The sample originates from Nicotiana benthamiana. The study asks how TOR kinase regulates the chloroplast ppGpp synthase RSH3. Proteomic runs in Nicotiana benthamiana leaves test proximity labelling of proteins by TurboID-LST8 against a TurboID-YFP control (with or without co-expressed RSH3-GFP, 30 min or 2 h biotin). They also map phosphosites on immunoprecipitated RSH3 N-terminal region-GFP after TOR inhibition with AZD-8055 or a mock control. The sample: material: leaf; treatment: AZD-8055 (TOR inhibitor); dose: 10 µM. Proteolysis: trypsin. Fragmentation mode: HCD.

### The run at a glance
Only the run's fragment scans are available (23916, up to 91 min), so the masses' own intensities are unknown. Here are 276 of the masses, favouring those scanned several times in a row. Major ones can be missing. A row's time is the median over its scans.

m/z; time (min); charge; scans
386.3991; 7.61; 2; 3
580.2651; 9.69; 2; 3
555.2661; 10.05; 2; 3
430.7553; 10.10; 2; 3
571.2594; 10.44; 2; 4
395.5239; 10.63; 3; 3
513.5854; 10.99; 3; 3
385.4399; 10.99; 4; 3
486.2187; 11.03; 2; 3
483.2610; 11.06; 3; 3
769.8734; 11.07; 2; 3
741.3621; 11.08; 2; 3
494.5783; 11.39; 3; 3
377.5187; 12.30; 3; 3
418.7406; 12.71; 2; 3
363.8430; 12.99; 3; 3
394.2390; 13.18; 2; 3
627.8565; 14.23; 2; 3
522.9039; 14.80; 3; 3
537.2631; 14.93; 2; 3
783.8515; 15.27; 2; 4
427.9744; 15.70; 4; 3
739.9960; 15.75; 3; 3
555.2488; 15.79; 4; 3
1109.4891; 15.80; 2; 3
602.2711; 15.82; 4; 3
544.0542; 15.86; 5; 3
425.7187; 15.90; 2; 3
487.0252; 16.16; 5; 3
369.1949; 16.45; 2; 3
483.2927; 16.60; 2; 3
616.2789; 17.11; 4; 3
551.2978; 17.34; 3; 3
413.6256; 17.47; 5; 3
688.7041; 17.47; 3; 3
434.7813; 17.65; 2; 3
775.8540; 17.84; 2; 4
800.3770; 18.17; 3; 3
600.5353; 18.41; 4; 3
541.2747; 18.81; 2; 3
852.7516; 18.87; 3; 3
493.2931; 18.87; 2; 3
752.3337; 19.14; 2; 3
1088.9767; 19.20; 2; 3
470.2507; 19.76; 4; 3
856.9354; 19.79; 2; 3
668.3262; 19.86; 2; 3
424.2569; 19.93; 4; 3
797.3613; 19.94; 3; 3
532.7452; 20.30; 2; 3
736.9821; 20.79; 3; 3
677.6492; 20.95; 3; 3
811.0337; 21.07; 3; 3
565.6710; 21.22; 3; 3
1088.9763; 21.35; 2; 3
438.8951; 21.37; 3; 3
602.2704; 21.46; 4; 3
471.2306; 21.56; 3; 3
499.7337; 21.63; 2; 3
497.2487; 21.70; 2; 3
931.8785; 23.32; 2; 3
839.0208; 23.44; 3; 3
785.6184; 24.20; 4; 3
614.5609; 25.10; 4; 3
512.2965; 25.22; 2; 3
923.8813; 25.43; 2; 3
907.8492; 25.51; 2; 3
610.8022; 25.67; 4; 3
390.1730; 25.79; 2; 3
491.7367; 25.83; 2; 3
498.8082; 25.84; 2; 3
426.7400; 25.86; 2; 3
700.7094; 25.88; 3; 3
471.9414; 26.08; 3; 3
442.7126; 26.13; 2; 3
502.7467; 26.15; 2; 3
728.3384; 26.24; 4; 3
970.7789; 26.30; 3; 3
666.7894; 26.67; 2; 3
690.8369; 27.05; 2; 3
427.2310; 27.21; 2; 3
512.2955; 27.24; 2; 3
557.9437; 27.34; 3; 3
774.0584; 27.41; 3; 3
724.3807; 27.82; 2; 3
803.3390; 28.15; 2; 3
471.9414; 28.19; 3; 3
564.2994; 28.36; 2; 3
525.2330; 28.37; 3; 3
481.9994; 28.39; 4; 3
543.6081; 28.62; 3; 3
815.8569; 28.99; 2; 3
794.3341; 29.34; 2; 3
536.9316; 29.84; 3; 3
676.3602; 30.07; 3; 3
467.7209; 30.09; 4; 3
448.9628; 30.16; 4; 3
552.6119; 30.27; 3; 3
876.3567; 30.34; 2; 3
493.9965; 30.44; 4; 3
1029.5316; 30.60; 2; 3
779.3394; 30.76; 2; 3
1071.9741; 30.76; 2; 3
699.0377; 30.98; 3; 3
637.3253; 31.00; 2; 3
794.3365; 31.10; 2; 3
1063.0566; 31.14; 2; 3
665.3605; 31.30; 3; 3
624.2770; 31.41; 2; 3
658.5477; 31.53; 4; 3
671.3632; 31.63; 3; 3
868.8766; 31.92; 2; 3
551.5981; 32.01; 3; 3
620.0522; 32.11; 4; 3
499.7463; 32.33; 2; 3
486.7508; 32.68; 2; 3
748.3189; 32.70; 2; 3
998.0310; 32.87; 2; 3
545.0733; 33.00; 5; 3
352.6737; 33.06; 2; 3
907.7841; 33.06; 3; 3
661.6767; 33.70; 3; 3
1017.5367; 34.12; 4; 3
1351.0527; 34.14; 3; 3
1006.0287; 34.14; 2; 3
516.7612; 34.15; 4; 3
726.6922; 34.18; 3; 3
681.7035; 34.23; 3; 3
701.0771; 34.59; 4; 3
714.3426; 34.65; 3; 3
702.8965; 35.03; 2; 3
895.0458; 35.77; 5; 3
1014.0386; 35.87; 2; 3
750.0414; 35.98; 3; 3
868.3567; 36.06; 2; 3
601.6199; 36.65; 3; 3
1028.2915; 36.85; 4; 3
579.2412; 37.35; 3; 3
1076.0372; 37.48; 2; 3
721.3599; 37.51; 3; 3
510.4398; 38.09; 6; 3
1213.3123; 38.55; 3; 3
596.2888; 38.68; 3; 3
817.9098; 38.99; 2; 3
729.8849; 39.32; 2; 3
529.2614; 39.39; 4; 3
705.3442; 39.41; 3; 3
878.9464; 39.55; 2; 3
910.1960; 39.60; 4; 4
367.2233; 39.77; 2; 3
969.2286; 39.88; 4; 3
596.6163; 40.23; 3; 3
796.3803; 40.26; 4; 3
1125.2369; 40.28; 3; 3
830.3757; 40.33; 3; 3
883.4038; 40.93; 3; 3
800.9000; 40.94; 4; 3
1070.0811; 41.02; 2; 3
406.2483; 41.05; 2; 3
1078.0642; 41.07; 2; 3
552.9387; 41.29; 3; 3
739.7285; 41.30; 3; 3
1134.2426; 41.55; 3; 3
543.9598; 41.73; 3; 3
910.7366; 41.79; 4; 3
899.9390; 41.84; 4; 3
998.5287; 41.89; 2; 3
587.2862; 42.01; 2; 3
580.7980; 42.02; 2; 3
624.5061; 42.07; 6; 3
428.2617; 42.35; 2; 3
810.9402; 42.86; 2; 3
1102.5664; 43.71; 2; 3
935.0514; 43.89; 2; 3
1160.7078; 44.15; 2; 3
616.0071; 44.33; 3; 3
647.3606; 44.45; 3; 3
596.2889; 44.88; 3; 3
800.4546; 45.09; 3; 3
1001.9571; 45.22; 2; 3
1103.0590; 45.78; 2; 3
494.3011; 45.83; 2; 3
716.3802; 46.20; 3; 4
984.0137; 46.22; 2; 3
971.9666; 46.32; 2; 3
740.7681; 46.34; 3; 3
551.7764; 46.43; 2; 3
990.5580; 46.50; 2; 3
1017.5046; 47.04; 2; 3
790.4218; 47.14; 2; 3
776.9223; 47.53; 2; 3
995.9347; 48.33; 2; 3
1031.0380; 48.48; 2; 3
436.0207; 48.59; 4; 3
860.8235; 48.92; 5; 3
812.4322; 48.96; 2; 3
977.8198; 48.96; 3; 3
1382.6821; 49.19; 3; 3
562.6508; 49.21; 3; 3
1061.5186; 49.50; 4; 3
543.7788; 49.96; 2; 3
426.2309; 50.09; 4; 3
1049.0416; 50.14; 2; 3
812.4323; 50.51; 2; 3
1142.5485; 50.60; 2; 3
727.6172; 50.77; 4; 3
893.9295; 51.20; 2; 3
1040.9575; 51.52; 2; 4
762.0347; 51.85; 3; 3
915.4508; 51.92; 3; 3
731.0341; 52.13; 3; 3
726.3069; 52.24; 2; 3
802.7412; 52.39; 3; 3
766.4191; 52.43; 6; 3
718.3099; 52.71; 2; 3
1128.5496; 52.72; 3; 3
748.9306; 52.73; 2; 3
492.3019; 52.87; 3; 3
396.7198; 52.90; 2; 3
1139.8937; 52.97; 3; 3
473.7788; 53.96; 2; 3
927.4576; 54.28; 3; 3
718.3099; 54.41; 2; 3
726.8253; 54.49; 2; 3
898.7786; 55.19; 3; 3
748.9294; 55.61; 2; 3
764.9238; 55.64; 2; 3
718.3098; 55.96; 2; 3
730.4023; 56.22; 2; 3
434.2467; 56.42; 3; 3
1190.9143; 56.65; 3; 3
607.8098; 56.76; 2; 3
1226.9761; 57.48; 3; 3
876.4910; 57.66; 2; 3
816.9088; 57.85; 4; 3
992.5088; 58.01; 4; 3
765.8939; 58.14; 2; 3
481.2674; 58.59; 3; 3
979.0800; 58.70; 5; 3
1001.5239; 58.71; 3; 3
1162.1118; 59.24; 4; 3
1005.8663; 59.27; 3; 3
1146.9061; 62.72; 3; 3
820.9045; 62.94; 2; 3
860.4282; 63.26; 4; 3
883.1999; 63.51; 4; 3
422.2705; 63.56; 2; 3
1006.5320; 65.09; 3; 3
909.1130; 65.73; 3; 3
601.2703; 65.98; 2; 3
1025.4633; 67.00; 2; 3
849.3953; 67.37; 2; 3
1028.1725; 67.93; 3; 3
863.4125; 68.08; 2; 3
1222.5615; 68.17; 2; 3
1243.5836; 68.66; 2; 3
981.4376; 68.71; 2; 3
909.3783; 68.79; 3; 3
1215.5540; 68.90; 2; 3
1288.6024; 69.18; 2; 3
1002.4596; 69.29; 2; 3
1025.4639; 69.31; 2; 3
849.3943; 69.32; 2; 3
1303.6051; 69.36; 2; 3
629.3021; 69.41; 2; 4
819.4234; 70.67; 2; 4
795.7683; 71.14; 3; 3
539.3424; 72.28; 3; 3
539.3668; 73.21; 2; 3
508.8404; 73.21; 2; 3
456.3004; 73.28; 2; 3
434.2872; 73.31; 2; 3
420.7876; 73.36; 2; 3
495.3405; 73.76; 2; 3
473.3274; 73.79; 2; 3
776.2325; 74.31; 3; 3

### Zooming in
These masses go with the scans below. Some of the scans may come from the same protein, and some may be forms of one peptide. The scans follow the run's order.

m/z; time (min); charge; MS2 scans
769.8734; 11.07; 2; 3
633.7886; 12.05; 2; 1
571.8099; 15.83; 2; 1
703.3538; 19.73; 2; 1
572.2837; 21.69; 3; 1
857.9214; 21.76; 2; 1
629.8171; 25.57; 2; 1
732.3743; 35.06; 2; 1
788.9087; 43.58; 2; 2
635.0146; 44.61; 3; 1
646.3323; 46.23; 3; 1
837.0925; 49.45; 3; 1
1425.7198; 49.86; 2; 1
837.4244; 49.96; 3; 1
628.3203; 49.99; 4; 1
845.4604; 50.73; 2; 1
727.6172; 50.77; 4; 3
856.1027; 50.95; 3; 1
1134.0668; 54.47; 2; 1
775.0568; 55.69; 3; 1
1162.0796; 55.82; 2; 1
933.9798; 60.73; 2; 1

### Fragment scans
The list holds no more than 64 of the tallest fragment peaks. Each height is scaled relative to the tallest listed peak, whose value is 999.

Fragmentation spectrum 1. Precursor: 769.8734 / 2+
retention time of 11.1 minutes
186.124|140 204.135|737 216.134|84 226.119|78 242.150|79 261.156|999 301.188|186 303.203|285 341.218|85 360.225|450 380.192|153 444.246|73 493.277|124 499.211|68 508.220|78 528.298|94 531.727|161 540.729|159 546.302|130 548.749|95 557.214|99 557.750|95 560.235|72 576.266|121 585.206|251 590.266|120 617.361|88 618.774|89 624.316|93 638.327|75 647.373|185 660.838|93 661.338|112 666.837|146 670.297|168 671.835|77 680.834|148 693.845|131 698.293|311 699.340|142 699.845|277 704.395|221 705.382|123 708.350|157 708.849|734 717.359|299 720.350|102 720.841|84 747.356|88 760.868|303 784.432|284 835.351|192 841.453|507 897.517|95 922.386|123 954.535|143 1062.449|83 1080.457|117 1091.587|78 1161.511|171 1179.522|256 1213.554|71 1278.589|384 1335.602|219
Suggested sequence: unknown

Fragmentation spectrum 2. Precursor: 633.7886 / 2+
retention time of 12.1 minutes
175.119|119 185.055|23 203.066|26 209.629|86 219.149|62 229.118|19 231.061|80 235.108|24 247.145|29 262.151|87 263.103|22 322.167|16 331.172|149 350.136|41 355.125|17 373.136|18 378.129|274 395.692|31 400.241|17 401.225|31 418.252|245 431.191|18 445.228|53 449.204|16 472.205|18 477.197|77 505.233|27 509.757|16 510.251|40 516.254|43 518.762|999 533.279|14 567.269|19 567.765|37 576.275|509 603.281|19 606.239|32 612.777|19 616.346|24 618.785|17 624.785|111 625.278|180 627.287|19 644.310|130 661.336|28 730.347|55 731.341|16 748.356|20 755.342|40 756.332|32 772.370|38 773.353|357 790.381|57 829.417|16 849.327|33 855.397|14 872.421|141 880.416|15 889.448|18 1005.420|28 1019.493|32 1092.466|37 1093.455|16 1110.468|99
Suggested sequence: DDFVEQDRSR
Match probability: 0.99
Other contenders: none found
Source protein: Ribulose bisphosphate carboxylase large chain (rbcL, Q3C1J4, Nicotiana sylvestris)
Explained peaks: y8^2 at 518.762; y9^2 at 576.275; y6-17 at 773.353; b3 at 378.129; y3 at 418.252; precursor-17^2 at 625.278; y5^2 at 331.172; y7-17 at 872.421; y5-17 at 644.310; y1 at 175.119; precursor-18^2 at 624.785; y2 at 262.151; b2 at 231.061; b4 at 477.197; int. FV-28 at 219.149; y6 at 790.381; y7^2 at 445.228; y4-17 at 516.254; a3 at 350.136; y8-17^2 at 510.251; y6-18 at 772.370; y9-17^2 at 567.765; b9 at 1092.466; b7 at 849.327; b5 at 606.239; y8-17 at 1019.493; y6^2 at 395.692; y3-17 at 401.225; int. FV at 247.145; y5 at 661.336; b8 at 1005.420; a2 at 203.066; int. DF-28 at 235.108; int. DF at 263.103; int. VE at 229.118; y9-18^2 at 567.269; y7 at 889.448; int. VEQD at 472.205; int. EQD at 373.136; y3-18 at 400.241; int. EQD-18 at 355.125; a4 at 449.204; y8-18^2 at 509.757; y5-18^2 at 322.167; y4 at 533.279

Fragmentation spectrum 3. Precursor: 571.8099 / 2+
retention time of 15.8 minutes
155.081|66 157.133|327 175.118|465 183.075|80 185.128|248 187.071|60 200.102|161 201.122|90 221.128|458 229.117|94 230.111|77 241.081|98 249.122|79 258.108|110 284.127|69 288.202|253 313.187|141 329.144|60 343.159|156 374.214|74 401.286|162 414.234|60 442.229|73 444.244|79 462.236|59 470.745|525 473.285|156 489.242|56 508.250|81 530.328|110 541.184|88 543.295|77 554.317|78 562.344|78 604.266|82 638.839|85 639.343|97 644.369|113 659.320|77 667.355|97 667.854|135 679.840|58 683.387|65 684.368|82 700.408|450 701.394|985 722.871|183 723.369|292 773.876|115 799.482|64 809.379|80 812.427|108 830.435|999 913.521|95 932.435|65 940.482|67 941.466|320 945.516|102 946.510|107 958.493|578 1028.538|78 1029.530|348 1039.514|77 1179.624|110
Suggested sequence: LAQEGNEIIR
Match probability: 0.99
Other contenders: none found
Source protein: Ribulose bisphosphate carboxylase large chain (rbcL, Q3C1J4, Nicotiana sylvestris)
Explained peaks: y7 at 830.435; y6 at 701.394; y8 at 958.493; y8-18^2 at 470.745; y1 at 175.118; y9 at 1029.530; a2 at 157.133; y8-17 at 941.466; y2 at 288.202; b2 at 185.128; y3 at 401.286; int. AQ at 200.102; b3 at 313.187; y5 at 644.369; int. QE at 258.108; y4 at 530.328; y7-18 at 812.427; y6-17 at 684.368; int. QE-28 at 230.111; b4 at 442.229; y8-18 at 940.482; y6-18 at 683.387; int. AQE at 329.144; a4 at 414.234; int. EG at 187.071

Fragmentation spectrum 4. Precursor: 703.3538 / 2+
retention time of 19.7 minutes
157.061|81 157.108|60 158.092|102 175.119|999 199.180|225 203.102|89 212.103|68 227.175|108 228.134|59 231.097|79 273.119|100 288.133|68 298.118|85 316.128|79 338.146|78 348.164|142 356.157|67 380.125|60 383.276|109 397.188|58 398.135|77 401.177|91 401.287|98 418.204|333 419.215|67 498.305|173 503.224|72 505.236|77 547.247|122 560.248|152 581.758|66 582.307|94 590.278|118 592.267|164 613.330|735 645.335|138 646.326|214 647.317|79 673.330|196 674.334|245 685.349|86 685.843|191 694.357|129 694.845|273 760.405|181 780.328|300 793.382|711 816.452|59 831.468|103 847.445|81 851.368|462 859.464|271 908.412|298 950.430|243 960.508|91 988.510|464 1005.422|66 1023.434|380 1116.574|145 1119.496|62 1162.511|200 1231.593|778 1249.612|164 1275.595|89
Suggested sequence: LLRDDFVEQDR
Match probability: 0.99
Other contenders: none found
Source protein: Ribulose bisphosphate carboxylase large chain (rbcL, Q3C1J4, Nicotiana sylvestris)
Explained peaks: y1 at 175.119; b10 at 1231.593; b5 at 613.330; y6 at 793.382; b8 at 988.510; y8 at 1023.434; y3 at 418.204; y7 at 908.412; precursor-17^2 at 694.845; b7 at 859.464; a2 at 199.180; y9-17 at 1162.511; b6 at 760.405; b4 at 498.305; b9 at 1116.574; precursor-18^2 at 694.357; y4 at 547.247; y9^2 at 590.278; b3 at 383.276; b2 at 227.175; a7 at 831.468; y1-17 at 158.092; y2-17 at 273.119; a8 at 960.508; y3-17 at 401.177; y10-17 at 1275.595; y8-18^2 at 503.224; y8-18 at 1005.422; y9-17^2 at 581.758; y1-18 at 157.108

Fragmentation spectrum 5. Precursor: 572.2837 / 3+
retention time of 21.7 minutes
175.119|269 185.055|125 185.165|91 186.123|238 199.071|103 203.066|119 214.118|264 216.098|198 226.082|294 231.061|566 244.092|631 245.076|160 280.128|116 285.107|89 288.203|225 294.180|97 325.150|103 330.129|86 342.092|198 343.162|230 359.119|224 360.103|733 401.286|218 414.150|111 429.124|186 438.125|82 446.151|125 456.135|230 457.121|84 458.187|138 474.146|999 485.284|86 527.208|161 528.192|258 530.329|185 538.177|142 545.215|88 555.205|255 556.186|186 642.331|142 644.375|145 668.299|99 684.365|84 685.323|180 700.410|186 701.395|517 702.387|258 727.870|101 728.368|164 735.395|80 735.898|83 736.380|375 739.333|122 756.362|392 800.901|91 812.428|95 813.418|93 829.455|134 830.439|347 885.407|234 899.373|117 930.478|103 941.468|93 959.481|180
Relative to scan 3, this peptide measures about 572.22 Da heavier. The peaks in common include scan 3's y1, y2, y3, y4, y5, y6 and y7. Shifted by that mass: that scan's b3 to 885.407 (b8 here).
Suggested sequence: NEGRDLAQ(deam)EGNEIIR
Match probability: 0.99
Other contenders: none found
Source protein: Ribulose bisphosphate carboxylase large chain (rbcL, Q3C1J4, Nicotiana sylvestris)
Explained peaks: b2 at 244.092; y6 at 701.395; b7 at 756.362; y13^2 at 736.380; y7 at 830.439; b2-18 at 226.082; y1 at 175.119; b8 at 885.407; b6^2 at 343.162; y2 at 288.203; y3 at 401.286; a2 at 216.098; y4 at 530.329; y8 at 959.481; b6 at 685.323; a7 at 728.368; y5 at 644.375; b7-17 at 739.333; y13-17^2 at 727.870; b6-17 at 668.299; y7-18 at 812.428; y7-17 at 813.418; y8-18 at 941.468; y14^2 at 800.901; int. AQ(deam)E at 330.129; y6-17 at 684.365

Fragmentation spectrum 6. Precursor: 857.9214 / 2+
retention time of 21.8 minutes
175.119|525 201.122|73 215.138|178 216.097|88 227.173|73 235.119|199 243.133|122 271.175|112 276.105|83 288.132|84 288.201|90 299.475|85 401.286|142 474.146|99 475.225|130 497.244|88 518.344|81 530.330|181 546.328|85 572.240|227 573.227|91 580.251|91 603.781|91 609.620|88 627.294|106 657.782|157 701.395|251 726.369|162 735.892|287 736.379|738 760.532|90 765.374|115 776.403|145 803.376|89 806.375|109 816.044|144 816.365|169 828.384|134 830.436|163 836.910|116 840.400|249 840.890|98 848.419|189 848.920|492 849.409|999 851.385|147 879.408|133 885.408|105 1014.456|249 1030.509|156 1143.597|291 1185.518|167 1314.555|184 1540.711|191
The same neutral mass as scan 5, at another charge and at about the same time. Shared peaks include scan 5's b8, y1, y2, y3, y4, y6, y7 and y13^2.
Suggested sequence: NEGRDLAQ(deam)EGNEIIR
Match probability: 0.98
Other contenders: none found
Source protein: Ribulose bisphosphate carboxylase large chain (rbcL, Q3C1J4, Nicotiana sylvestris)
Explained peaks: precursor-17^2 at 849.409; y13^2 at 736.379; y1 at 175.119; precursor-18^2 at 848.920; y10 at 1143.597; y6 at 701.395; b9 at 1014.456; b5 at 572.240; b14 at 1540.711; b12 at 1314.555; y4 at 530.330; int. EI-28 at 215.138; b11 at 1185.518; y7 at 830.436; b12^2 at 657.782; y9 at 1030.509; y3 at 401.286; int. EI at 243.133; y2-17 at 271.175; b8 at 885.408; y2 at 288.201; a2 at 216.097

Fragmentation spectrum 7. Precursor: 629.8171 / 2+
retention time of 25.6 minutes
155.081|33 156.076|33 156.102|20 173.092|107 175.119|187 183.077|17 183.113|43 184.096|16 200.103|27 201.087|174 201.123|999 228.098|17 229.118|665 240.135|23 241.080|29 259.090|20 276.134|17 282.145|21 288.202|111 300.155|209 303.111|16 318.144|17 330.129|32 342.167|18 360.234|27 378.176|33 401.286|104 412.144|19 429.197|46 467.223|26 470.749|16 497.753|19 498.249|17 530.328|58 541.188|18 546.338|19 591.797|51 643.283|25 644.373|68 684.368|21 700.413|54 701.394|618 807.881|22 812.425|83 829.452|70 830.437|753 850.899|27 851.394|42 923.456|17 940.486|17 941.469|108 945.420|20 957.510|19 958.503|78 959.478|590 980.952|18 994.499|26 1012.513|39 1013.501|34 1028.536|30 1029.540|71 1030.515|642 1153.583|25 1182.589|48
Compared with scan 6, this peptide measures about 456.21 Da lighter. Shared peaks include that scan's y1, y2, y3, y4, y6, y7 and y9. Moved by the same mass: that scan's b8 to 429.197 (b4 here).
Suggested sequence: DLAQ(deam)EGNEIIR
Match probability: 0.99
Other contenders: none found
Source protein: Ribulose bisphosphate carboxylase large chain (rbcL, Q3C1J4, Nicotiana sylvestris)
Explained peaks: a2 at 201.123; y7 at 830.437; b2 at 229.118; y9 at 1030.515; y6 at 701.394; y8 at 959.478; b3 at 300.155; y1 at 175.119; int. AQ(deam) at 201.087; y2 at 288.202; y8-18 at 941.469; int. AQ(deam)-28 at 173.092; y3 at 401.286; y7-18 at 812.425; y5 at 644.373; y4 at 530.328; b4 at 429.197; y9-18 at 1012.513; int. AQ(deam)E at 330.129; int. Q(deam)E-18 at 241.080; y6-17 at 684.368; b3-18 at 282.145; int. Q(deam)E at 259.090

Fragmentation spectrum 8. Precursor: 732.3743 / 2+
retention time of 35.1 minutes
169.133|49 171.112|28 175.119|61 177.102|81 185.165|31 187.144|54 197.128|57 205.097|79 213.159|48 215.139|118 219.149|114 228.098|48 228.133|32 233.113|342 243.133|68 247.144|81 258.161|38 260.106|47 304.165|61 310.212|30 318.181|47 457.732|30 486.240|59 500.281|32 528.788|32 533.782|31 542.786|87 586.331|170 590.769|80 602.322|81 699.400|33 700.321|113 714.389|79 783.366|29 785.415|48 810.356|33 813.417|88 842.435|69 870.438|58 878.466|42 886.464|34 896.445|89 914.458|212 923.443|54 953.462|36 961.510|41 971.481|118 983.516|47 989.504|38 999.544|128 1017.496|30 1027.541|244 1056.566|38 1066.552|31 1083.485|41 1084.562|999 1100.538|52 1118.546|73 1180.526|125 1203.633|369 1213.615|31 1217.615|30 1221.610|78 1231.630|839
Suggested sequence: LEGERDITLGFVD
Match probability: 0.99
Other contenders: none found
Source protein: Ribulose bisphosphate carboxylase large chain (rbcL, Q3C1J4, Nicotiana sylvestris)
Explained peaks: b10 at 1084.562; b11 at 1231.630; a11 at 1203.633; y2 at 233.113; b9 at 1027.541; b8 at 914.458; a9 at 999.544; a2 at 215.139; int. FV-28 at 219.149; b6 at 700.321; b8-18 at 896.445; b7 at 813.417; b10^2 at 542.786; int. FV at 247.144; int. GF-28 at 177.102; int. GF at 205.097; y11 at 1221.610; b2 at 243.133; int. GFV at 304.165; a7 at 785.415; int. LGF at 318.181; a10 at 1056.566; a8 at 886.464; b10-18^2 at 533.782; b10-18 at 1066.552; b11-18 at 1213.615; b8^2 at 457.732; int. LG at 171.112

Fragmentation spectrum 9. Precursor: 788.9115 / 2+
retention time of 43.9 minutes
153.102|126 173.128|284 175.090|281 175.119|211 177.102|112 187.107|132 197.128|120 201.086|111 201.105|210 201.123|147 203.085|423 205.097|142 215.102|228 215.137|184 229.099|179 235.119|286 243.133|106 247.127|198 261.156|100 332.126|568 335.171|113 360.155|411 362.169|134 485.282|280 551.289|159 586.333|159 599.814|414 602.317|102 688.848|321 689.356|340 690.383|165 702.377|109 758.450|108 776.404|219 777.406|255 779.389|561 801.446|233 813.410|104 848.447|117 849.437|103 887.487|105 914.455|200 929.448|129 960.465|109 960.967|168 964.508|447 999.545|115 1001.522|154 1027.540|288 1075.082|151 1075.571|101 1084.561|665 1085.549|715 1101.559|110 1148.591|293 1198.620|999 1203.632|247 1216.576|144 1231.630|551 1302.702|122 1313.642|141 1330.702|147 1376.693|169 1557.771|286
Relative to scan 8, this peptide measures about 113.07 Da heavier. Recurring here: scan 8's b2, b7, b8, b9, b10 and b11.
Suggested sequence: LEGERDITLGFVDL
Match probability: 0.99
Other contenders: none found
Source protein: Ribulose bisphosphate carboxylase large chain (rbcL, Q3C1J4, Nicotiana sylvestris)
Explained peaks: b10 at 1084.561; b11 at 1231.630; b9 at 1027.540; a11 at 1203.632; b8 at 914.455; y2 at 247.127; a2 at 215.137; b12 at 1330.702; a12 at 1302.702; a9 at 999.545; b2 at 243.133; b7 at 813.410

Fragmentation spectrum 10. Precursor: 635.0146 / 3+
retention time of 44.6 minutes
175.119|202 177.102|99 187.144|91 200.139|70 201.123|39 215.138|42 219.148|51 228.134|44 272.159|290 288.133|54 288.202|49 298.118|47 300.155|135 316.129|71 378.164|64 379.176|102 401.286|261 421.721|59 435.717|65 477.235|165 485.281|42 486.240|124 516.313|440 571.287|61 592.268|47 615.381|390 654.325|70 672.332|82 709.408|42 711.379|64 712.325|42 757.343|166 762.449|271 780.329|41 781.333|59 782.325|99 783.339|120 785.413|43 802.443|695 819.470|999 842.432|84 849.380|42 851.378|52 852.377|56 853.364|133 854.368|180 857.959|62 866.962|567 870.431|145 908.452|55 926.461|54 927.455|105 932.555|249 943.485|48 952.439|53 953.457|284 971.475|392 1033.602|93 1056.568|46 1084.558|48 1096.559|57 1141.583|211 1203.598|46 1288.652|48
Suggested sequence: (cam)-LEGERDITLGFVDLLR
Match probability: 0.75
Other contenders: none found
Source protein: Ribulose bisphosphate carboxylase large chain (rbcL, Q3C1J4, Nicotiana sylvestris), if the peptide is right
Explained peaks: y7 at 819.470; y14^2 at 802.443; y15^2 at 866.962; y4 at 516.313; b8 at 971.475; y5 at 615.381; a2 at 272.159; y6 at 762.449; y3 at 401.286; y8 at 932.555; b10 at 1141.583; y1 at 175.119; b6 at 757.343; b8-18^2 at 477.235; b7 at 870.431; b2 at 300.155; b8^2 at 486.240; b6^2 at 379.176; y9 at 1033.602; int. IT-28 at 187.144; a7 at 842.432; b7^2 at 435.717; y15-18^2 at 857.959; y2 at 288.202; b11 at 1288.652; b9 at 1084.558; a8 at 943.485; a9 at 1056.568; int. IT at 215.138; y12^2 at 709.408

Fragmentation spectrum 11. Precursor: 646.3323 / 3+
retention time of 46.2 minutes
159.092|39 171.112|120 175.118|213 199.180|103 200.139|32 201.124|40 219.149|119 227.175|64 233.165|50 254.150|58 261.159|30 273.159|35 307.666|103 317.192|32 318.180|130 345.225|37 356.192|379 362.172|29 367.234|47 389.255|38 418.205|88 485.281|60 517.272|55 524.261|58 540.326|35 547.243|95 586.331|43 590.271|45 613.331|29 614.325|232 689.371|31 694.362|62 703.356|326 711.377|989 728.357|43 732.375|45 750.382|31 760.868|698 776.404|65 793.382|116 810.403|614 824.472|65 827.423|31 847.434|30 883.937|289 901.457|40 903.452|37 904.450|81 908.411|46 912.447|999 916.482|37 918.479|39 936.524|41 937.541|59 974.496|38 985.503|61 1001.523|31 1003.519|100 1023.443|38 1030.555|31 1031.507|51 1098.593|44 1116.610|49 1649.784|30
Against scan 4, this peptide measures about 531.28 Da heavier. Shared peaks include scan 4's y1, y3, y4, y6, y7, y8 and y9^2.
Suggested sequence: LGFVDLLRDDFVEQDR
Match probability: 0.99
Other contenders: none found
Source protein: Ribulose bisphosphate carboxylase large chain (rbcL, Q3C1J4, Nicotiana sylvestris)
Explained peaks: y15^2 at 912.447; y12^2 at 760.868; y13^2 at 810.403; y11^2 at 703.356; y14^2 at 883.937; y1 at 175.118; b3 at 318.180; b2 at 171.112; y6 at 793.382; int. LL-28 at 199.180; y4 at 547.243; y3 at 418.205; int. LL at 227.175; y7 at 908.411; y9^2 at 590.271; y8 at 1023.443; int. FVD at 362.172

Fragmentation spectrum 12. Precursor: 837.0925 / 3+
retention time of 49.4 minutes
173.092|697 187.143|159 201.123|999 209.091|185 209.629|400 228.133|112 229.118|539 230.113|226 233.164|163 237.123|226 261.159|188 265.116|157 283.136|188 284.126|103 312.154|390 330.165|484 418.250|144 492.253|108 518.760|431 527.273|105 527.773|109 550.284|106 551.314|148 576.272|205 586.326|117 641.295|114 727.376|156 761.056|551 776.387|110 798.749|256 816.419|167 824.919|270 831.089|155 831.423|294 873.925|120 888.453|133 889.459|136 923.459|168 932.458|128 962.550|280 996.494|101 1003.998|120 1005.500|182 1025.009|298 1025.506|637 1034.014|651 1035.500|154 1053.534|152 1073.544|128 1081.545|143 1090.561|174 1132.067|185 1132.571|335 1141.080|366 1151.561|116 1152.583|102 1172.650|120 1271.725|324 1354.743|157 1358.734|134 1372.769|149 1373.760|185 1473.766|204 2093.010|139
Compared with scan 2, this peptide measures about 1242.69 Da heavier. Shared peaks include that scan's y3, y7, y8^2 and y9^2. Shifted by that mass: that scan's b2 to 1473.766 (b13 here).
Suggested sequence: DITLGFVDLLRDDFVEQDRSR
Match probability: 0.90
Other contenders: none found
Source protein: Ribulose bisphosphate carboxylase large chain (rbcL, Q3C1J4, Nicotiana sylvestris)
Explained peaks: a2 at 201.123; y17^2 at 1034.014; y17-17^2 at 1025.506; y19^3 at 761.056; b2 at 229.118; b3 at 330.165; y8^2 at 518.760; y3^2 at 209.629; b3-18 at 312.154; y19^2 at 1141.080; y19-17^2 at 1132.571; y17-18^2 at 1025.009; precursor-17^3 at 831.423; y13^2 at 824.919; y20^3 at 798.749; y9^2 at 576.272; b13 at 1473.766; y19-18^2 at 1132.067; y16^2 at 1005.500; y18^2 at 1090.561; y15-17^2 at 923.459; y13-17^2 at 816.419; y18^3 at 727.376; precursor-18^3 at 831.089; y3 at 418.250; y18-18^2 at 1081.545; y7 at 889.459; b12 at 1358.734; y14-17^2 at 873.925; y16-18^2 at 996.494

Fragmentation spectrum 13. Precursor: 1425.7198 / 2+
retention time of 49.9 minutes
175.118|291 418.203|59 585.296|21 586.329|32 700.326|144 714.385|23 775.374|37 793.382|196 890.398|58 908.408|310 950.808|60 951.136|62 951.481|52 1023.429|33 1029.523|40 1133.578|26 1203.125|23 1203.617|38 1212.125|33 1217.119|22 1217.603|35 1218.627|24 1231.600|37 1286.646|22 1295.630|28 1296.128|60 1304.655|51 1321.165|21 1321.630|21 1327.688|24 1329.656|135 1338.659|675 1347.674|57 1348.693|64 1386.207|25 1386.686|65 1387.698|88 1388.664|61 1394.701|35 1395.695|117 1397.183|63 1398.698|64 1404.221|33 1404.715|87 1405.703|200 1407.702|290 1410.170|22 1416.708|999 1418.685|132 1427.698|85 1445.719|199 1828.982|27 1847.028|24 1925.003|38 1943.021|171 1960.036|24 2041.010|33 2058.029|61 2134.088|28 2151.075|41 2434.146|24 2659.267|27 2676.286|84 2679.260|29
Relative to scan 11, the neutral mass is about 913.45 Da heavier. Shared peaks include scan 11's y1, y3, y6, y7 and y8.
Suggested sequence: LEGERDITLGFVDLLRDDFVEQDR
Match probability: 0.90
Other contenders: none found
Source protein: Ribulose bisphosphate carboxylase large chain (rbcL, Q3C1J4, Nicotiana sylvestris)
Explained peaks: precursor-18^2 at 1416.708; b23^2 at 1338.659; y7 at 908.408; y1 at 175.118; y11 at 1405.703; b13 at 1445.719; y6 at 793.382; b17 at 1943.021; b6 at 700.326; b23-18^2 at 1329.656; y11-18 at 1387.698; b13-18 at 1427.698; b23 at 2676.286; b18 at 2058.029; y11-17 at 1388.664; y22-17^2 at 1296.128; y3 at 418.203; y7-18 at 890.398; y22^2 at 1304.655; y18 at 2151.075; b18^2 at 1029.523; b17-18 at 1925.003; y6-18 at 775.374; y8 at 1023.429; b18-17 at 2041.010; y18-17 at 2134.088; y22-18^2 at 1295.630; b23-17 at 2659.267; y19^2 at 1133.578; b21^2 at 1217.119; b5 at 585.296

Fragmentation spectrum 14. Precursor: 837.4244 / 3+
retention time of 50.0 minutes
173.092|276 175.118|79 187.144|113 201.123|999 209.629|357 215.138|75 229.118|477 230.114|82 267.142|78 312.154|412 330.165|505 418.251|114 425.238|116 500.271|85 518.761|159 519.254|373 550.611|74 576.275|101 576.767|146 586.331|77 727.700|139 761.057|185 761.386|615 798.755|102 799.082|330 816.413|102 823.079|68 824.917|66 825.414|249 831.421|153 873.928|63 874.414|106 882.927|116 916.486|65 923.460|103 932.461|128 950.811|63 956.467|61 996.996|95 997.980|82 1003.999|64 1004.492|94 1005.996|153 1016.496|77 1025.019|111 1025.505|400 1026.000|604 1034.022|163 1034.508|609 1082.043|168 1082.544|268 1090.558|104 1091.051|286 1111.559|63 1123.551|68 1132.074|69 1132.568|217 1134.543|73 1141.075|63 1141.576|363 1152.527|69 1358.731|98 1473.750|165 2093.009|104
Relative to scan 12, this peptide measures about 1.00 Da heavier. Recurring here: that scan's b2, b3, b12, b13, y3 and y3^2. Shifted by that mass, divided by the ion's charge: that scan's y8^2 to 519.254, y9^2 to 576.767, y13^2 to 825.414, y16^2 to 1005.996, y17^2 to 1034.508.
Suggested sequence: DITLGFVDLLRDDFVEQ(deam)DRSR
Match probability: 0.95
Other contenders: none found
Source protein: Ribulose bisphosphate carboxylase large chain (rbcL, Q3C1J4, Nicotiana sylvestris)
Explained peaks: a2 at 201.123; y19^3 at 761.386; y17^2 at 1034.508; y17-17^2 at 1026.000; b3 at 330.165; b2 at 229.118; b3-18 at 312.154; y17-18^2 at 1025.505; y8^2 at 519.254; y19^2 at 1141.576; y3^2 at 209.629; y20^3 at 799.082; y18^2 at 1091.051; y18-17^2 at 1082.544; y13^2 at 825.414; y19-18^2 at 1132.568; y18-18^2 at 1082.043; b13 at 1473.750; y16^2 at 1005.996; precursor-18^3 at 831.421; y9^2 at 576.767; y18^3 at 727.700; y15^2 at 932.461; b4-18 at 425.238; y14^2 at 882.927; y3 at 418.251; int. IT-28 at 187.144; y14-17^2 at 874.414; b18 at 2093.009; y15-18^2 at 923.460; y13-18^2 at 816.413; b12 at 1358.731; y16-18^2 at 996.996; b5 at 500.271; y1 at 175.118; y4^2 at 267.142; int. IT at 215.138; y9 at 1152.527; y14-18^2 at 873.928

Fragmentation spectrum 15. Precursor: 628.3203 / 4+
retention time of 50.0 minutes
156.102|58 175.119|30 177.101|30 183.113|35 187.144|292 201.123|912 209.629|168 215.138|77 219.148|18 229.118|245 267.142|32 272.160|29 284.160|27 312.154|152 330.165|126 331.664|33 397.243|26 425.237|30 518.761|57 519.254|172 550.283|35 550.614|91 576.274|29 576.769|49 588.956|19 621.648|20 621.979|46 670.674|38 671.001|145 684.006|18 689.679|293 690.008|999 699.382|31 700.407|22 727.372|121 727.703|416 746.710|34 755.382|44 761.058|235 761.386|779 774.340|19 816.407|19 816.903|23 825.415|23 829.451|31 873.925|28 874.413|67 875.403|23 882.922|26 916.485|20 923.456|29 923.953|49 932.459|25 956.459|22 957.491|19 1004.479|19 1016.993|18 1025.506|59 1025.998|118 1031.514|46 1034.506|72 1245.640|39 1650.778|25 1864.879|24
Same neutral mass as scan 14, at another charge and at about the same time. The peaks in common include that scan's y8^2, y9^2, y13^2, y14^2, y15^2, y17^2, y18^3 and y19^3.
Suggested sequence: DITLGFVDLLRDDFVEQ(deam)DRSR
Match probability: 0.98
Other contenders: none found
Source protein: Ribulose bisphosphate carboxylase large chain (rbcL, Q3C1J4, Nicotiana sylvestris)
Explained peaks: y17^3 at 690.008; a2 at 201.123; y19^3 at 761.386; y18^3 at 727.703; int. IT-28 at 187.144; b2 at 229.118; y8^2 at 519.254; y3^2 at 209.629; b3-18 at 312.154; y16^3 at 671.001; b3 at 330.165; y17-17^2 at 1025.998; y13^3 at 550.614; int. IT at 215.138; y17^2 at 1034.506; y14-17^2 at 874.413; y17-18^2 at 1025.506; y15-17^2 at 923.953; y9^2 at 576.769; y15^3 at 621.979; y5^2 at 331.664; y4^2 at 267.142; b4-18 at 425.237; y1 at 175.119; y15-18^2 at 923.456; int. TLG at 272.160; y14-18^2 at 873.925; y14^2 at 882.922; y15^2 at 932.459; y13-17^2 at 816.903; y13^2 at 825.415; y14^3 at 588.956; y13-18^2 at 816.407; y6-17 at 774.340

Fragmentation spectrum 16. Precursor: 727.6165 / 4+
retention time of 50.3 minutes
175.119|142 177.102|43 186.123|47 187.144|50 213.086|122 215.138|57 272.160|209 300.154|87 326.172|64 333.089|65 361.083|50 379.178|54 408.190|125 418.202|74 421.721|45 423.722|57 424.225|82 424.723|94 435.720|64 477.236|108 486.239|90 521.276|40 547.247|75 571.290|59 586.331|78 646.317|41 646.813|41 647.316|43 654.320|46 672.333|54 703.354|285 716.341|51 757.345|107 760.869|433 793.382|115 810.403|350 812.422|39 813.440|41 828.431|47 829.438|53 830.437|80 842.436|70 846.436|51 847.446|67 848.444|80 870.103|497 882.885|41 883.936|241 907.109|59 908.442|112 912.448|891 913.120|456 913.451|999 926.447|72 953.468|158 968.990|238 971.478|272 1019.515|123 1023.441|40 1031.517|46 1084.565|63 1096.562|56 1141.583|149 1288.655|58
Compared with scan 13, this peptide measures about 57.01 Da heavier. Shared peaks include scan 13's y1, y3, y6 and y8. Moved by the same mass: that scan's b6 to 757.345.
Suggested sequence: (cam)-LEGERDITLGFVDLLRDDFVEQDR
Match probability: 0.65
Other contenders: LE(cam)GERDITLGFVDLLRDDFVEQDR, probability 0.15
Too few site-determining ions to place the modification firmly.
Source protein: Ribulose bisphosphate carboxylase large chain (rbcL, Q3C1J4, Nicotiana sylvestris), if the peptide is right
Explained peaks (best match): y23^3+i at 913.451; y15^2 at 912.448; y22^3 at 870.103; y23^3 at 913.120; y12^2 at 760.869; y13^2 at 810.403; y11^2 at 703.354; b8 at 971.478; y14^2 at 883.936; y16^2 at 968.990; a2 at 272.160; b8-18 at 953.468; b10 at 1141.583; y1 at 175.119; y17^2 at 1019.515; y6 at 793.382; b8-18^2 at 477.236; b6 at 757.345; b8^2 at 486.239; b2 at 300.154; y4 at 547.247; y3 at 418.202; b7^2 at 435.720; b9 at 1084.565; b10^2 at 571.290; b11 at 1288.655; int. IT at 215.138; b6^2 at 379.178; int. IT-28 at 187.144; y10^2+i at 647.316; y10^2 at 646.813; y5 at 646.317; y8 at 1023.441

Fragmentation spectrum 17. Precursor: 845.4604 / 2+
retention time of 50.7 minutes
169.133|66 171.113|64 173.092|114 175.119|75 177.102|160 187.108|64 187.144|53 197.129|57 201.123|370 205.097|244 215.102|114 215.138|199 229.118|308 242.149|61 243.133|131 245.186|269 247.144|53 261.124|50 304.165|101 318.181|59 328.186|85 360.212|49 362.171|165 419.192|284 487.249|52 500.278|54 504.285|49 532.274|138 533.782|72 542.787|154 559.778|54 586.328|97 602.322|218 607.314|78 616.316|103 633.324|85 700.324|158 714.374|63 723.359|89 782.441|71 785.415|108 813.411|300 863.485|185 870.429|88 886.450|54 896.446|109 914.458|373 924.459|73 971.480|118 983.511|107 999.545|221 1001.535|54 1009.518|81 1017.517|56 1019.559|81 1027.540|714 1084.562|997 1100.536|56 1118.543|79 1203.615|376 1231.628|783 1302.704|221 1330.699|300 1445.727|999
Against scan 9, the neutral mass is about 113.10 Da heavier. Shared peaks include that scan's b2, b7, b8, b9, b10, b11 and b12.
Suggested sequence: LEGERDITLGFVDLL
Match probability: 0.99
Other contenders: none found
Source protein: Ribulose bisphosphate carboxylase large chain (rbcL, Q3C1J4, Nicotiana sylvestris)
Explained peaks: b13 at 1445.727; b10 at 1084.562; b11 at 1231.628; b9 at 1027.540; b8 at 914.458; int. DI-28 at 201.123; int. DI at 229.118; b7 at 813.411; b12 at 1330.699; int. GFVD at 419.192; y2 at 245.186; int. GF at 205.097; a12 at 1302.704; a9 at 999.545; a2 at 215.138; int. FVD at 362.171; int. GF-28 at 177.102; b6 at 700.324; b10^2 at 542.787; b2 at 243.133; int. VD at 215.102; b8-18 at 896.446; a7 at 785.415; b11^2 at 616.316; int. GFV at 304.165; b13^2 at 723.359; int. VDL at 328.186; b11-18^2 at 607.314; b10-18^2 at 533.782; int. LG at 171.113; int. VD-28 at 187.108; int. LGF at 318.181; int. FV at 247.144; y3 at 360.212

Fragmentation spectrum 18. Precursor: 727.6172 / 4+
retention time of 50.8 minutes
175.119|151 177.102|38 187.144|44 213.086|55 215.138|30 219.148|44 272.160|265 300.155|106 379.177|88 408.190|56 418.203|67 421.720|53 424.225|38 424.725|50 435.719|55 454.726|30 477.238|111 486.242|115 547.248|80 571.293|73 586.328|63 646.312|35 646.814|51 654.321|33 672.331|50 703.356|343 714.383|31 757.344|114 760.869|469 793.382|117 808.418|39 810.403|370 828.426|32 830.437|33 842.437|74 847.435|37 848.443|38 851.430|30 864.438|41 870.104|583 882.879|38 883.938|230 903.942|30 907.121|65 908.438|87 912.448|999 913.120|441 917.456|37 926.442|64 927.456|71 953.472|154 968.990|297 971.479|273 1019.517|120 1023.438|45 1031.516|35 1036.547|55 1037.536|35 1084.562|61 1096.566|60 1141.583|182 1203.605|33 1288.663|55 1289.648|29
Relative to scan 13, the neutral mass is about 57.01 Da heavier. Recurring here: scan 13's y1, y3, y6 and y8. Moved by the same mass: scan 13's b6 to 757.344.
Suggested sequence: (cam)-LEGERDITLGFVDLLRDDFVEQDR
Match probability: 0.80
Other contenders: LE(cam)GERDITLGFVDLLRDDFVEQDR, probability 0.05
Too few site-determining ions to place the modification firmly.
Source protein: Ribulose bisphosphate carboxylase large chain (rbcL, Q3C1J4, Nicotiana sylvestris)
Explained peaks (best match): y15^2 at 912.448; y22^3 at 870.104; y12^2 at 760.869; y23^3 at 913.120; y13^2 at 810.403; y11^2 at 703.356; y16^2 at 968.990; b8 at 971.479; a2 at 272.160; y14^2 at 883.938; b10 at 1141.583; b8-18 at 953.472; y1 at 175.119; y17^2 at 1019.517; y6 at 793.382; b8^2 at 486.242; b6 at 757.344; b8-18^2 at 477.238; b2 at 300.155; b6^2 at 379.177; y4 at 547.248; b10^2 at 571.293; y3 at 418.203; b9 at 1084.562; b11 at 1288.663; b7^2 at 435.719; y10^2 at 646.814; y8 at 1023.438; int. IT-28 at 187.144; b14^2 at 808.418; y5 at 646.312; int. IT at 215.138; y15-17^2 at 903.942

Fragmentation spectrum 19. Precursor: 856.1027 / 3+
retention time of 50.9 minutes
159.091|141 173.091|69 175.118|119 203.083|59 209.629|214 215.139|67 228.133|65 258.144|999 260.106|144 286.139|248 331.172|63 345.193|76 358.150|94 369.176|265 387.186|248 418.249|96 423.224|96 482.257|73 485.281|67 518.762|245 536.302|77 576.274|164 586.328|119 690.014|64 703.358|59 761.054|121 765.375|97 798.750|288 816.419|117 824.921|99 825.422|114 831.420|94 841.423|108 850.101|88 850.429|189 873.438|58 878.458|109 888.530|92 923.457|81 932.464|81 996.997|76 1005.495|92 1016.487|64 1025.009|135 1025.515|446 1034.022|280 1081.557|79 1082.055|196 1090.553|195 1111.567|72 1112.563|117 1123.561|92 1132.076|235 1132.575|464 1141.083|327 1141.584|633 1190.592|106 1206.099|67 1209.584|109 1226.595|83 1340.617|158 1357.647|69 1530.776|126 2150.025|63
Against scan 12, the neutral mass is about 57.03 Da heavier. Shared peaks include that scan's y9^2, y13^2, y16^2, y17^2, y18^2, y19^2, y19^3 and y20^3. Shifted by that mass: scan 12's b3 to 387.186, b13 to 1530.776.
Suggested sequence: (cam)-DITLGFVDLLRDDFVEQDRSR
Match probability: 0.60
Other contenders: D(cam)ITLGFVDLLRDDFVEQDRSR, probability 0.10
Too few site-determining ions to place the modification firmly.
Source protein: Ribulose bisphosphate carboxylase large chain (rbcL, Q3C1J4, Nicotiana sylvestris), if the peptide is right
Explained peaks (best match): a2 at 258.144; y19^2+i at 1141.584; y19-17^2 at 1132.575; y19^2 at 1141.083; y20^3 at 798.750; y17^2 at 1034.022; b3-18 at 369.176; b2 at 286.139; b3 at 387.186; y8^2 at 518.762; y19-18^2 at 1132.076; y3^2 at 209.629; y18-17^2 at 1082.055; y18^2 at 1090.553; precursor-17^3 at 850.429; y9^2 at 576.274; y17-18^2 at 1025.009; b13 at 1530.776; y19^3 at 761.054; y1 at 175.118; y13-17^2 at 816.419; y13^2+i at 825.422; y13^2 at 824.921; y3 at 418.249; y16^2 at 1005.495; precursor-18^3 at 850.101; y15-17^2 at 923.457; y18-18^2 at 1081.557; y16-17^2 at 996.997; b4-18 at 482.257; int. IT at 215.139; y5^2 at 331.172; y14-18^2 at 873.438

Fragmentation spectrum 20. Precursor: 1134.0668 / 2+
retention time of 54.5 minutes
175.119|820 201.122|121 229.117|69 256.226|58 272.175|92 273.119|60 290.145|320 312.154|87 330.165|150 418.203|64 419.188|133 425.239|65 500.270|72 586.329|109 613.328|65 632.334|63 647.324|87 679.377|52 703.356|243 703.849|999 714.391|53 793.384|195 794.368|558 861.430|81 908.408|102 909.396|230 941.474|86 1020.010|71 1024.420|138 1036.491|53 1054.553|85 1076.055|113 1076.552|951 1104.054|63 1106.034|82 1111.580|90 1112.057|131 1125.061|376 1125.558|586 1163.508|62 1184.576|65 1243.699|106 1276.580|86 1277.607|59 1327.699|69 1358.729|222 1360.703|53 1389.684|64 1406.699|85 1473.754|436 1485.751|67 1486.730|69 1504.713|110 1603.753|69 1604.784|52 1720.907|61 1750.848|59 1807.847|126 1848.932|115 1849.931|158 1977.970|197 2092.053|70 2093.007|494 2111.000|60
Compared with scan 14, the neutral mass is about 243.13 Da lighter. Recurring here: that scan's b2, b3, b5, b12, b13, b18 and y1. Shifted by that mass, divided by the ion's charge: that scan's y9 to 909.396 (y7 here), y13^2 to 703.849 (y11^2 here), y19^2 to 1020.010 (y17^2 here).
Suggested sequence: DITLGFVDLLRDDFVEQ(deam)DR
Match probability: 0.98
Other contenders: none found
Source protein: Ribulose bisphosphate carboxylase large chain (rbcL, Q3C1J4, Nicotiana sylvestris)
Explained peaks: y11^2 at 703.849; y18^2 at 1076.552; y1 at 175.119; precursor-17^2 at 1125.558; y6 at 794.368; b18 at 2093.007; b13 at 1473.754; precursor-18^2 at 1125.061; y2 at 290.145; y7 at 909.396; b12 at 1358.729; b17 at 1977.970; b16+i at 1849.931; b3 at 330.165; y8 at 1024.420; y3 at 419.188; y15-17 at 1807.847; a2 at 201.122; b16 at 1848.932; b11 at 1243.699; b3-18 at 312.154; y10-17 at 1276.580; y11 at 1406.699; b8 at 861.430; b5 at 500.270; y17^2 at 1020.010; b2 at 229.117; y13-17 at 1603.753; b4-18 at 425.239; y9-17 at 1163.508; y2-17 at 273.119

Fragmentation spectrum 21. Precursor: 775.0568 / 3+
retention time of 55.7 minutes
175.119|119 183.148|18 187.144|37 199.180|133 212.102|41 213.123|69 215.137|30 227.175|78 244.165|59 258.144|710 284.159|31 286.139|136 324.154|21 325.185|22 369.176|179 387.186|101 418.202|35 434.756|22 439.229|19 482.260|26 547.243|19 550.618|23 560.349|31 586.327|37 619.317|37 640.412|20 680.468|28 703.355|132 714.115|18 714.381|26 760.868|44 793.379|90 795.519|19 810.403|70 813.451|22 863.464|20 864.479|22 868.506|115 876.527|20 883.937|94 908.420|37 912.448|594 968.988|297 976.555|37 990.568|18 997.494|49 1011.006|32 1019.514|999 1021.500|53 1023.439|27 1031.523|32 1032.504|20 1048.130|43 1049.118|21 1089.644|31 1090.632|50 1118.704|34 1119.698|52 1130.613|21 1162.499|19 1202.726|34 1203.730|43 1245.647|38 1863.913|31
Relative to scan 11, the neutral mass is about 386.17 Da heavier. Shared peaks include scan 11's y4, y6, y8, y11^2, y12^2, y13^2, y14^2 and y15^2.
Suggested sequence: (cam)-DITLGFVDLLRDDFVEQDR
Match probability: 0.50
Other contenders: D(cam)ITLGFVDLLRDDFVEQDR, probability 0.15
Too few site-determining ions to place the modification firmly.
Source protein: Ribulose bisphosphate carboxylase large chain (rbcL, Q3C1J4, Nicotiana sylvestris), if the peptide is right
Explained peaks (best match): y17^2 at 1019.514; a2 at 258.144; y15^2 at 912.448; y16^2 at 968.988; b3-18 at 369.176; b2 at 286.139; int. LL-28 at 199.180; y11^2 at 703.355; y1 at 175.119; b3 at 387.186; y14^2 at 883.937; y6 at 793.379; int. LL at 227.175; y13^2 at 810.403; y12^2 at 760.868; int. IT-28 at 187.144; y3 at 418.202; y17-17^2 at 1011.006; int. IT at 215.137; y8 at 1023.439; b4-18 at 482.260; y9-17 at 1162.499; y4 at 547.243

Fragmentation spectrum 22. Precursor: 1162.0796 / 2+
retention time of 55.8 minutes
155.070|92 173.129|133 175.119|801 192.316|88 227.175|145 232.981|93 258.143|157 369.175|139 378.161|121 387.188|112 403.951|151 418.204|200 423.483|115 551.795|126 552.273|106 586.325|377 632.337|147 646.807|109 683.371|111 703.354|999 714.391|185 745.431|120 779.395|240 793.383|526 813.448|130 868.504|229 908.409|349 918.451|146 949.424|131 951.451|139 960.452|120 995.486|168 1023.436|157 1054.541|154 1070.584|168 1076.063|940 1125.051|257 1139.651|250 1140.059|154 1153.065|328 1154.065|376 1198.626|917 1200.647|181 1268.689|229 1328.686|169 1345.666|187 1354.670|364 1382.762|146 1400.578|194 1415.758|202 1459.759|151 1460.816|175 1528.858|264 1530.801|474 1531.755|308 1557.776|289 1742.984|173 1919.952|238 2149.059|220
Compared with scan 11, this peptide measures about 386.17 Da heavier. The peaks in common include that scan's y1, y3, y6, y7, y8 and y11^2.
Suggested sequence: D(cam)ITLGFVDLLRDDFVEQDR
Match probability: 0.60
Other contenders: (cam)-DITLGFVDLLRDDFVEQDR, probability 0.25
Too few site-determining ions to place the modification firmly.
Source protein: Ribulose bisphosphate carboxylase large chain (rbcL, Q3C1J4, Nicotiana sylvestris)
Explained peaks (best match): y11^2 at 703.354; y18^2 at 1076.063; y1 at 175.119; y6 at 793.383; b13 at 1530.801; y7 at 908.409; precursor-18^2 at 1153.065; y16-17 at 1919.952; b18 at 2149.059; b12 at 1415.758; y3 at 418.204; y8 at 1023.436; a2 at 258.143; b8 at 918.451; int. LL at 227.175; b3-18 at 369.175; b3 at 387.188; y10^2 at 646.807

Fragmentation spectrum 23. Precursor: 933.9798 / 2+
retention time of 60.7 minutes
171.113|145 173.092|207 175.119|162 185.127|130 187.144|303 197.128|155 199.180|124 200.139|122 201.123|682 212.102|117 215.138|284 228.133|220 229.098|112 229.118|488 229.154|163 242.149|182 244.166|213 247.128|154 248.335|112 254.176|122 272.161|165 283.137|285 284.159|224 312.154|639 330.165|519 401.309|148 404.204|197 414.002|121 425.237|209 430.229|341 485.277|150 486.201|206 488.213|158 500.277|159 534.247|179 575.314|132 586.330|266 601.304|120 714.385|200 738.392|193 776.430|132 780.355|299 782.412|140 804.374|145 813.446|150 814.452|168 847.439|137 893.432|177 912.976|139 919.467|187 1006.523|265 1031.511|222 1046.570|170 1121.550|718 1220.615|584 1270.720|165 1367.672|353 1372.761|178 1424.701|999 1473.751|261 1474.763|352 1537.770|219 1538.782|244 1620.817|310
Relative to scan 12, the neutral mass is about 642.31 Da lighter. Shared peaks include scan 12's b2, b3 and b13.
Suggested sequence: DITLGFVDLLRDDFVE
Match probability: 0.99
Other contenders: none found
Source protein: Ribulose bisphosphate carboxylase large chain (rbcL, Q3C1J4, Nicotiana sylvestris)
Explained peaks: y12 at 1424.701; y9 at 1121.550; a2 at 201.123; b3-18 at 312.154; y10 at 1220.615; b3 at 330.165; b2 at 229.118; y11 at 1367.672; b13+i at 1474.763; b14 at 1620.817; int. IT-28 at 187.144; y6 at 780.355; int. IT at 215.138; y8 at 1006.523; b13 at 1473.751; y13+i at 1538.782; y13 at 1537.770; b4-18 at 425.237; y7 at 893.432; int. TLG at 272.161; b5 at 500.277; int. IT-18 at 197.128; y2 at 247.128; int. LG at 171.113

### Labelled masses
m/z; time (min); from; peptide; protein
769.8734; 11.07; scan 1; unlabelled; -
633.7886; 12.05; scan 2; DDFVEQDRSR; rbcL
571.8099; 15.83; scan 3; LAQEGNEIIR; rbcL
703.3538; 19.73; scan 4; LLRDDFVEQDR; rbcL
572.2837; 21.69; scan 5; NEGRDLAQ(deam)EGNEIIR; rbcL
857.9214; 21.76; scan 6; NEGRDLAQ(deam)EGNEIIR; rbcL
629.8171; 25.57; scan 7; DLAQ(deam)EGNEIIR; rbcL
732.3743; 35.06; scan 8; LEGERDITLGFVD; rbcL
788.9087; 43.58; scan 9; LEGERDITLGFVDL; rbcL
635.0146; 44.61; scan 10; (cam)-LEGERDITLGFVDLLR (uncertain); rbcL, if the peptide is right
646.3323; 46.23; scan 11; LGFVDLLRDDFVEQDR; rbcL
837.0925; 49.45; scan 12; DITLGFVDLLRDDFVEQDRSR; rbcL
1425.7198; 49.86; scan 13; LEGERDITLGFVDLLRDDFVEQDR; rbcL
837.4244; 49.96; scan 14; DITLGFVDLLRDDFVEQ(deam)DRSR; rbcL
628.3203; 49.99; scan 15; DITLGFVDLLRDDFVEQ(deam)DRSR; rbcL
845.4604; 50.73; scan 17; LEGERDITLGFVDLL; rbcL
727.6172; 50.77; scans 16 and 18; (cam)-LEGERDITLGFVDLLRDDFVEQDR (site uncertain); rbcL
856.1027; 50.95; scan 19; (cam)-DITLGFVDLLRDDFVEQDRSR (uncertain); rbcL, if the peptide is right
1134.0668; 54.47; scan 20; DITLGFVDLLRDDFVEQ(deam)DR; rbcL
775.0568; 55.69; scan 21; (cam)-DITLGFVDLLRDDFVEQDR (uncertain); rbcL, if the peptide is right
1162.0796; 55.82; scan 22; D(cam)ITLGFVDLLRDDFVEQDR (site uncertain); rbcL
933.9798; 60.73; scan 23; DITLGFVDLLRDDFVE; rbcL

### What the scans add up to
- Scans 2, 3, 4, 5, 6, 7, 8, 9, 11, 12, 13, 14, 15, 17, 18, 20, 22 and 23: 13 peptides of Ribulose bisphosphate carboxylase large chain (rbcL, Q3C1J4, Nicotiana sylvestris). These scans cover residues 335-360 and 432-446 of its 477 residues. Scans 10, 16, 19 and 21 may belong here too.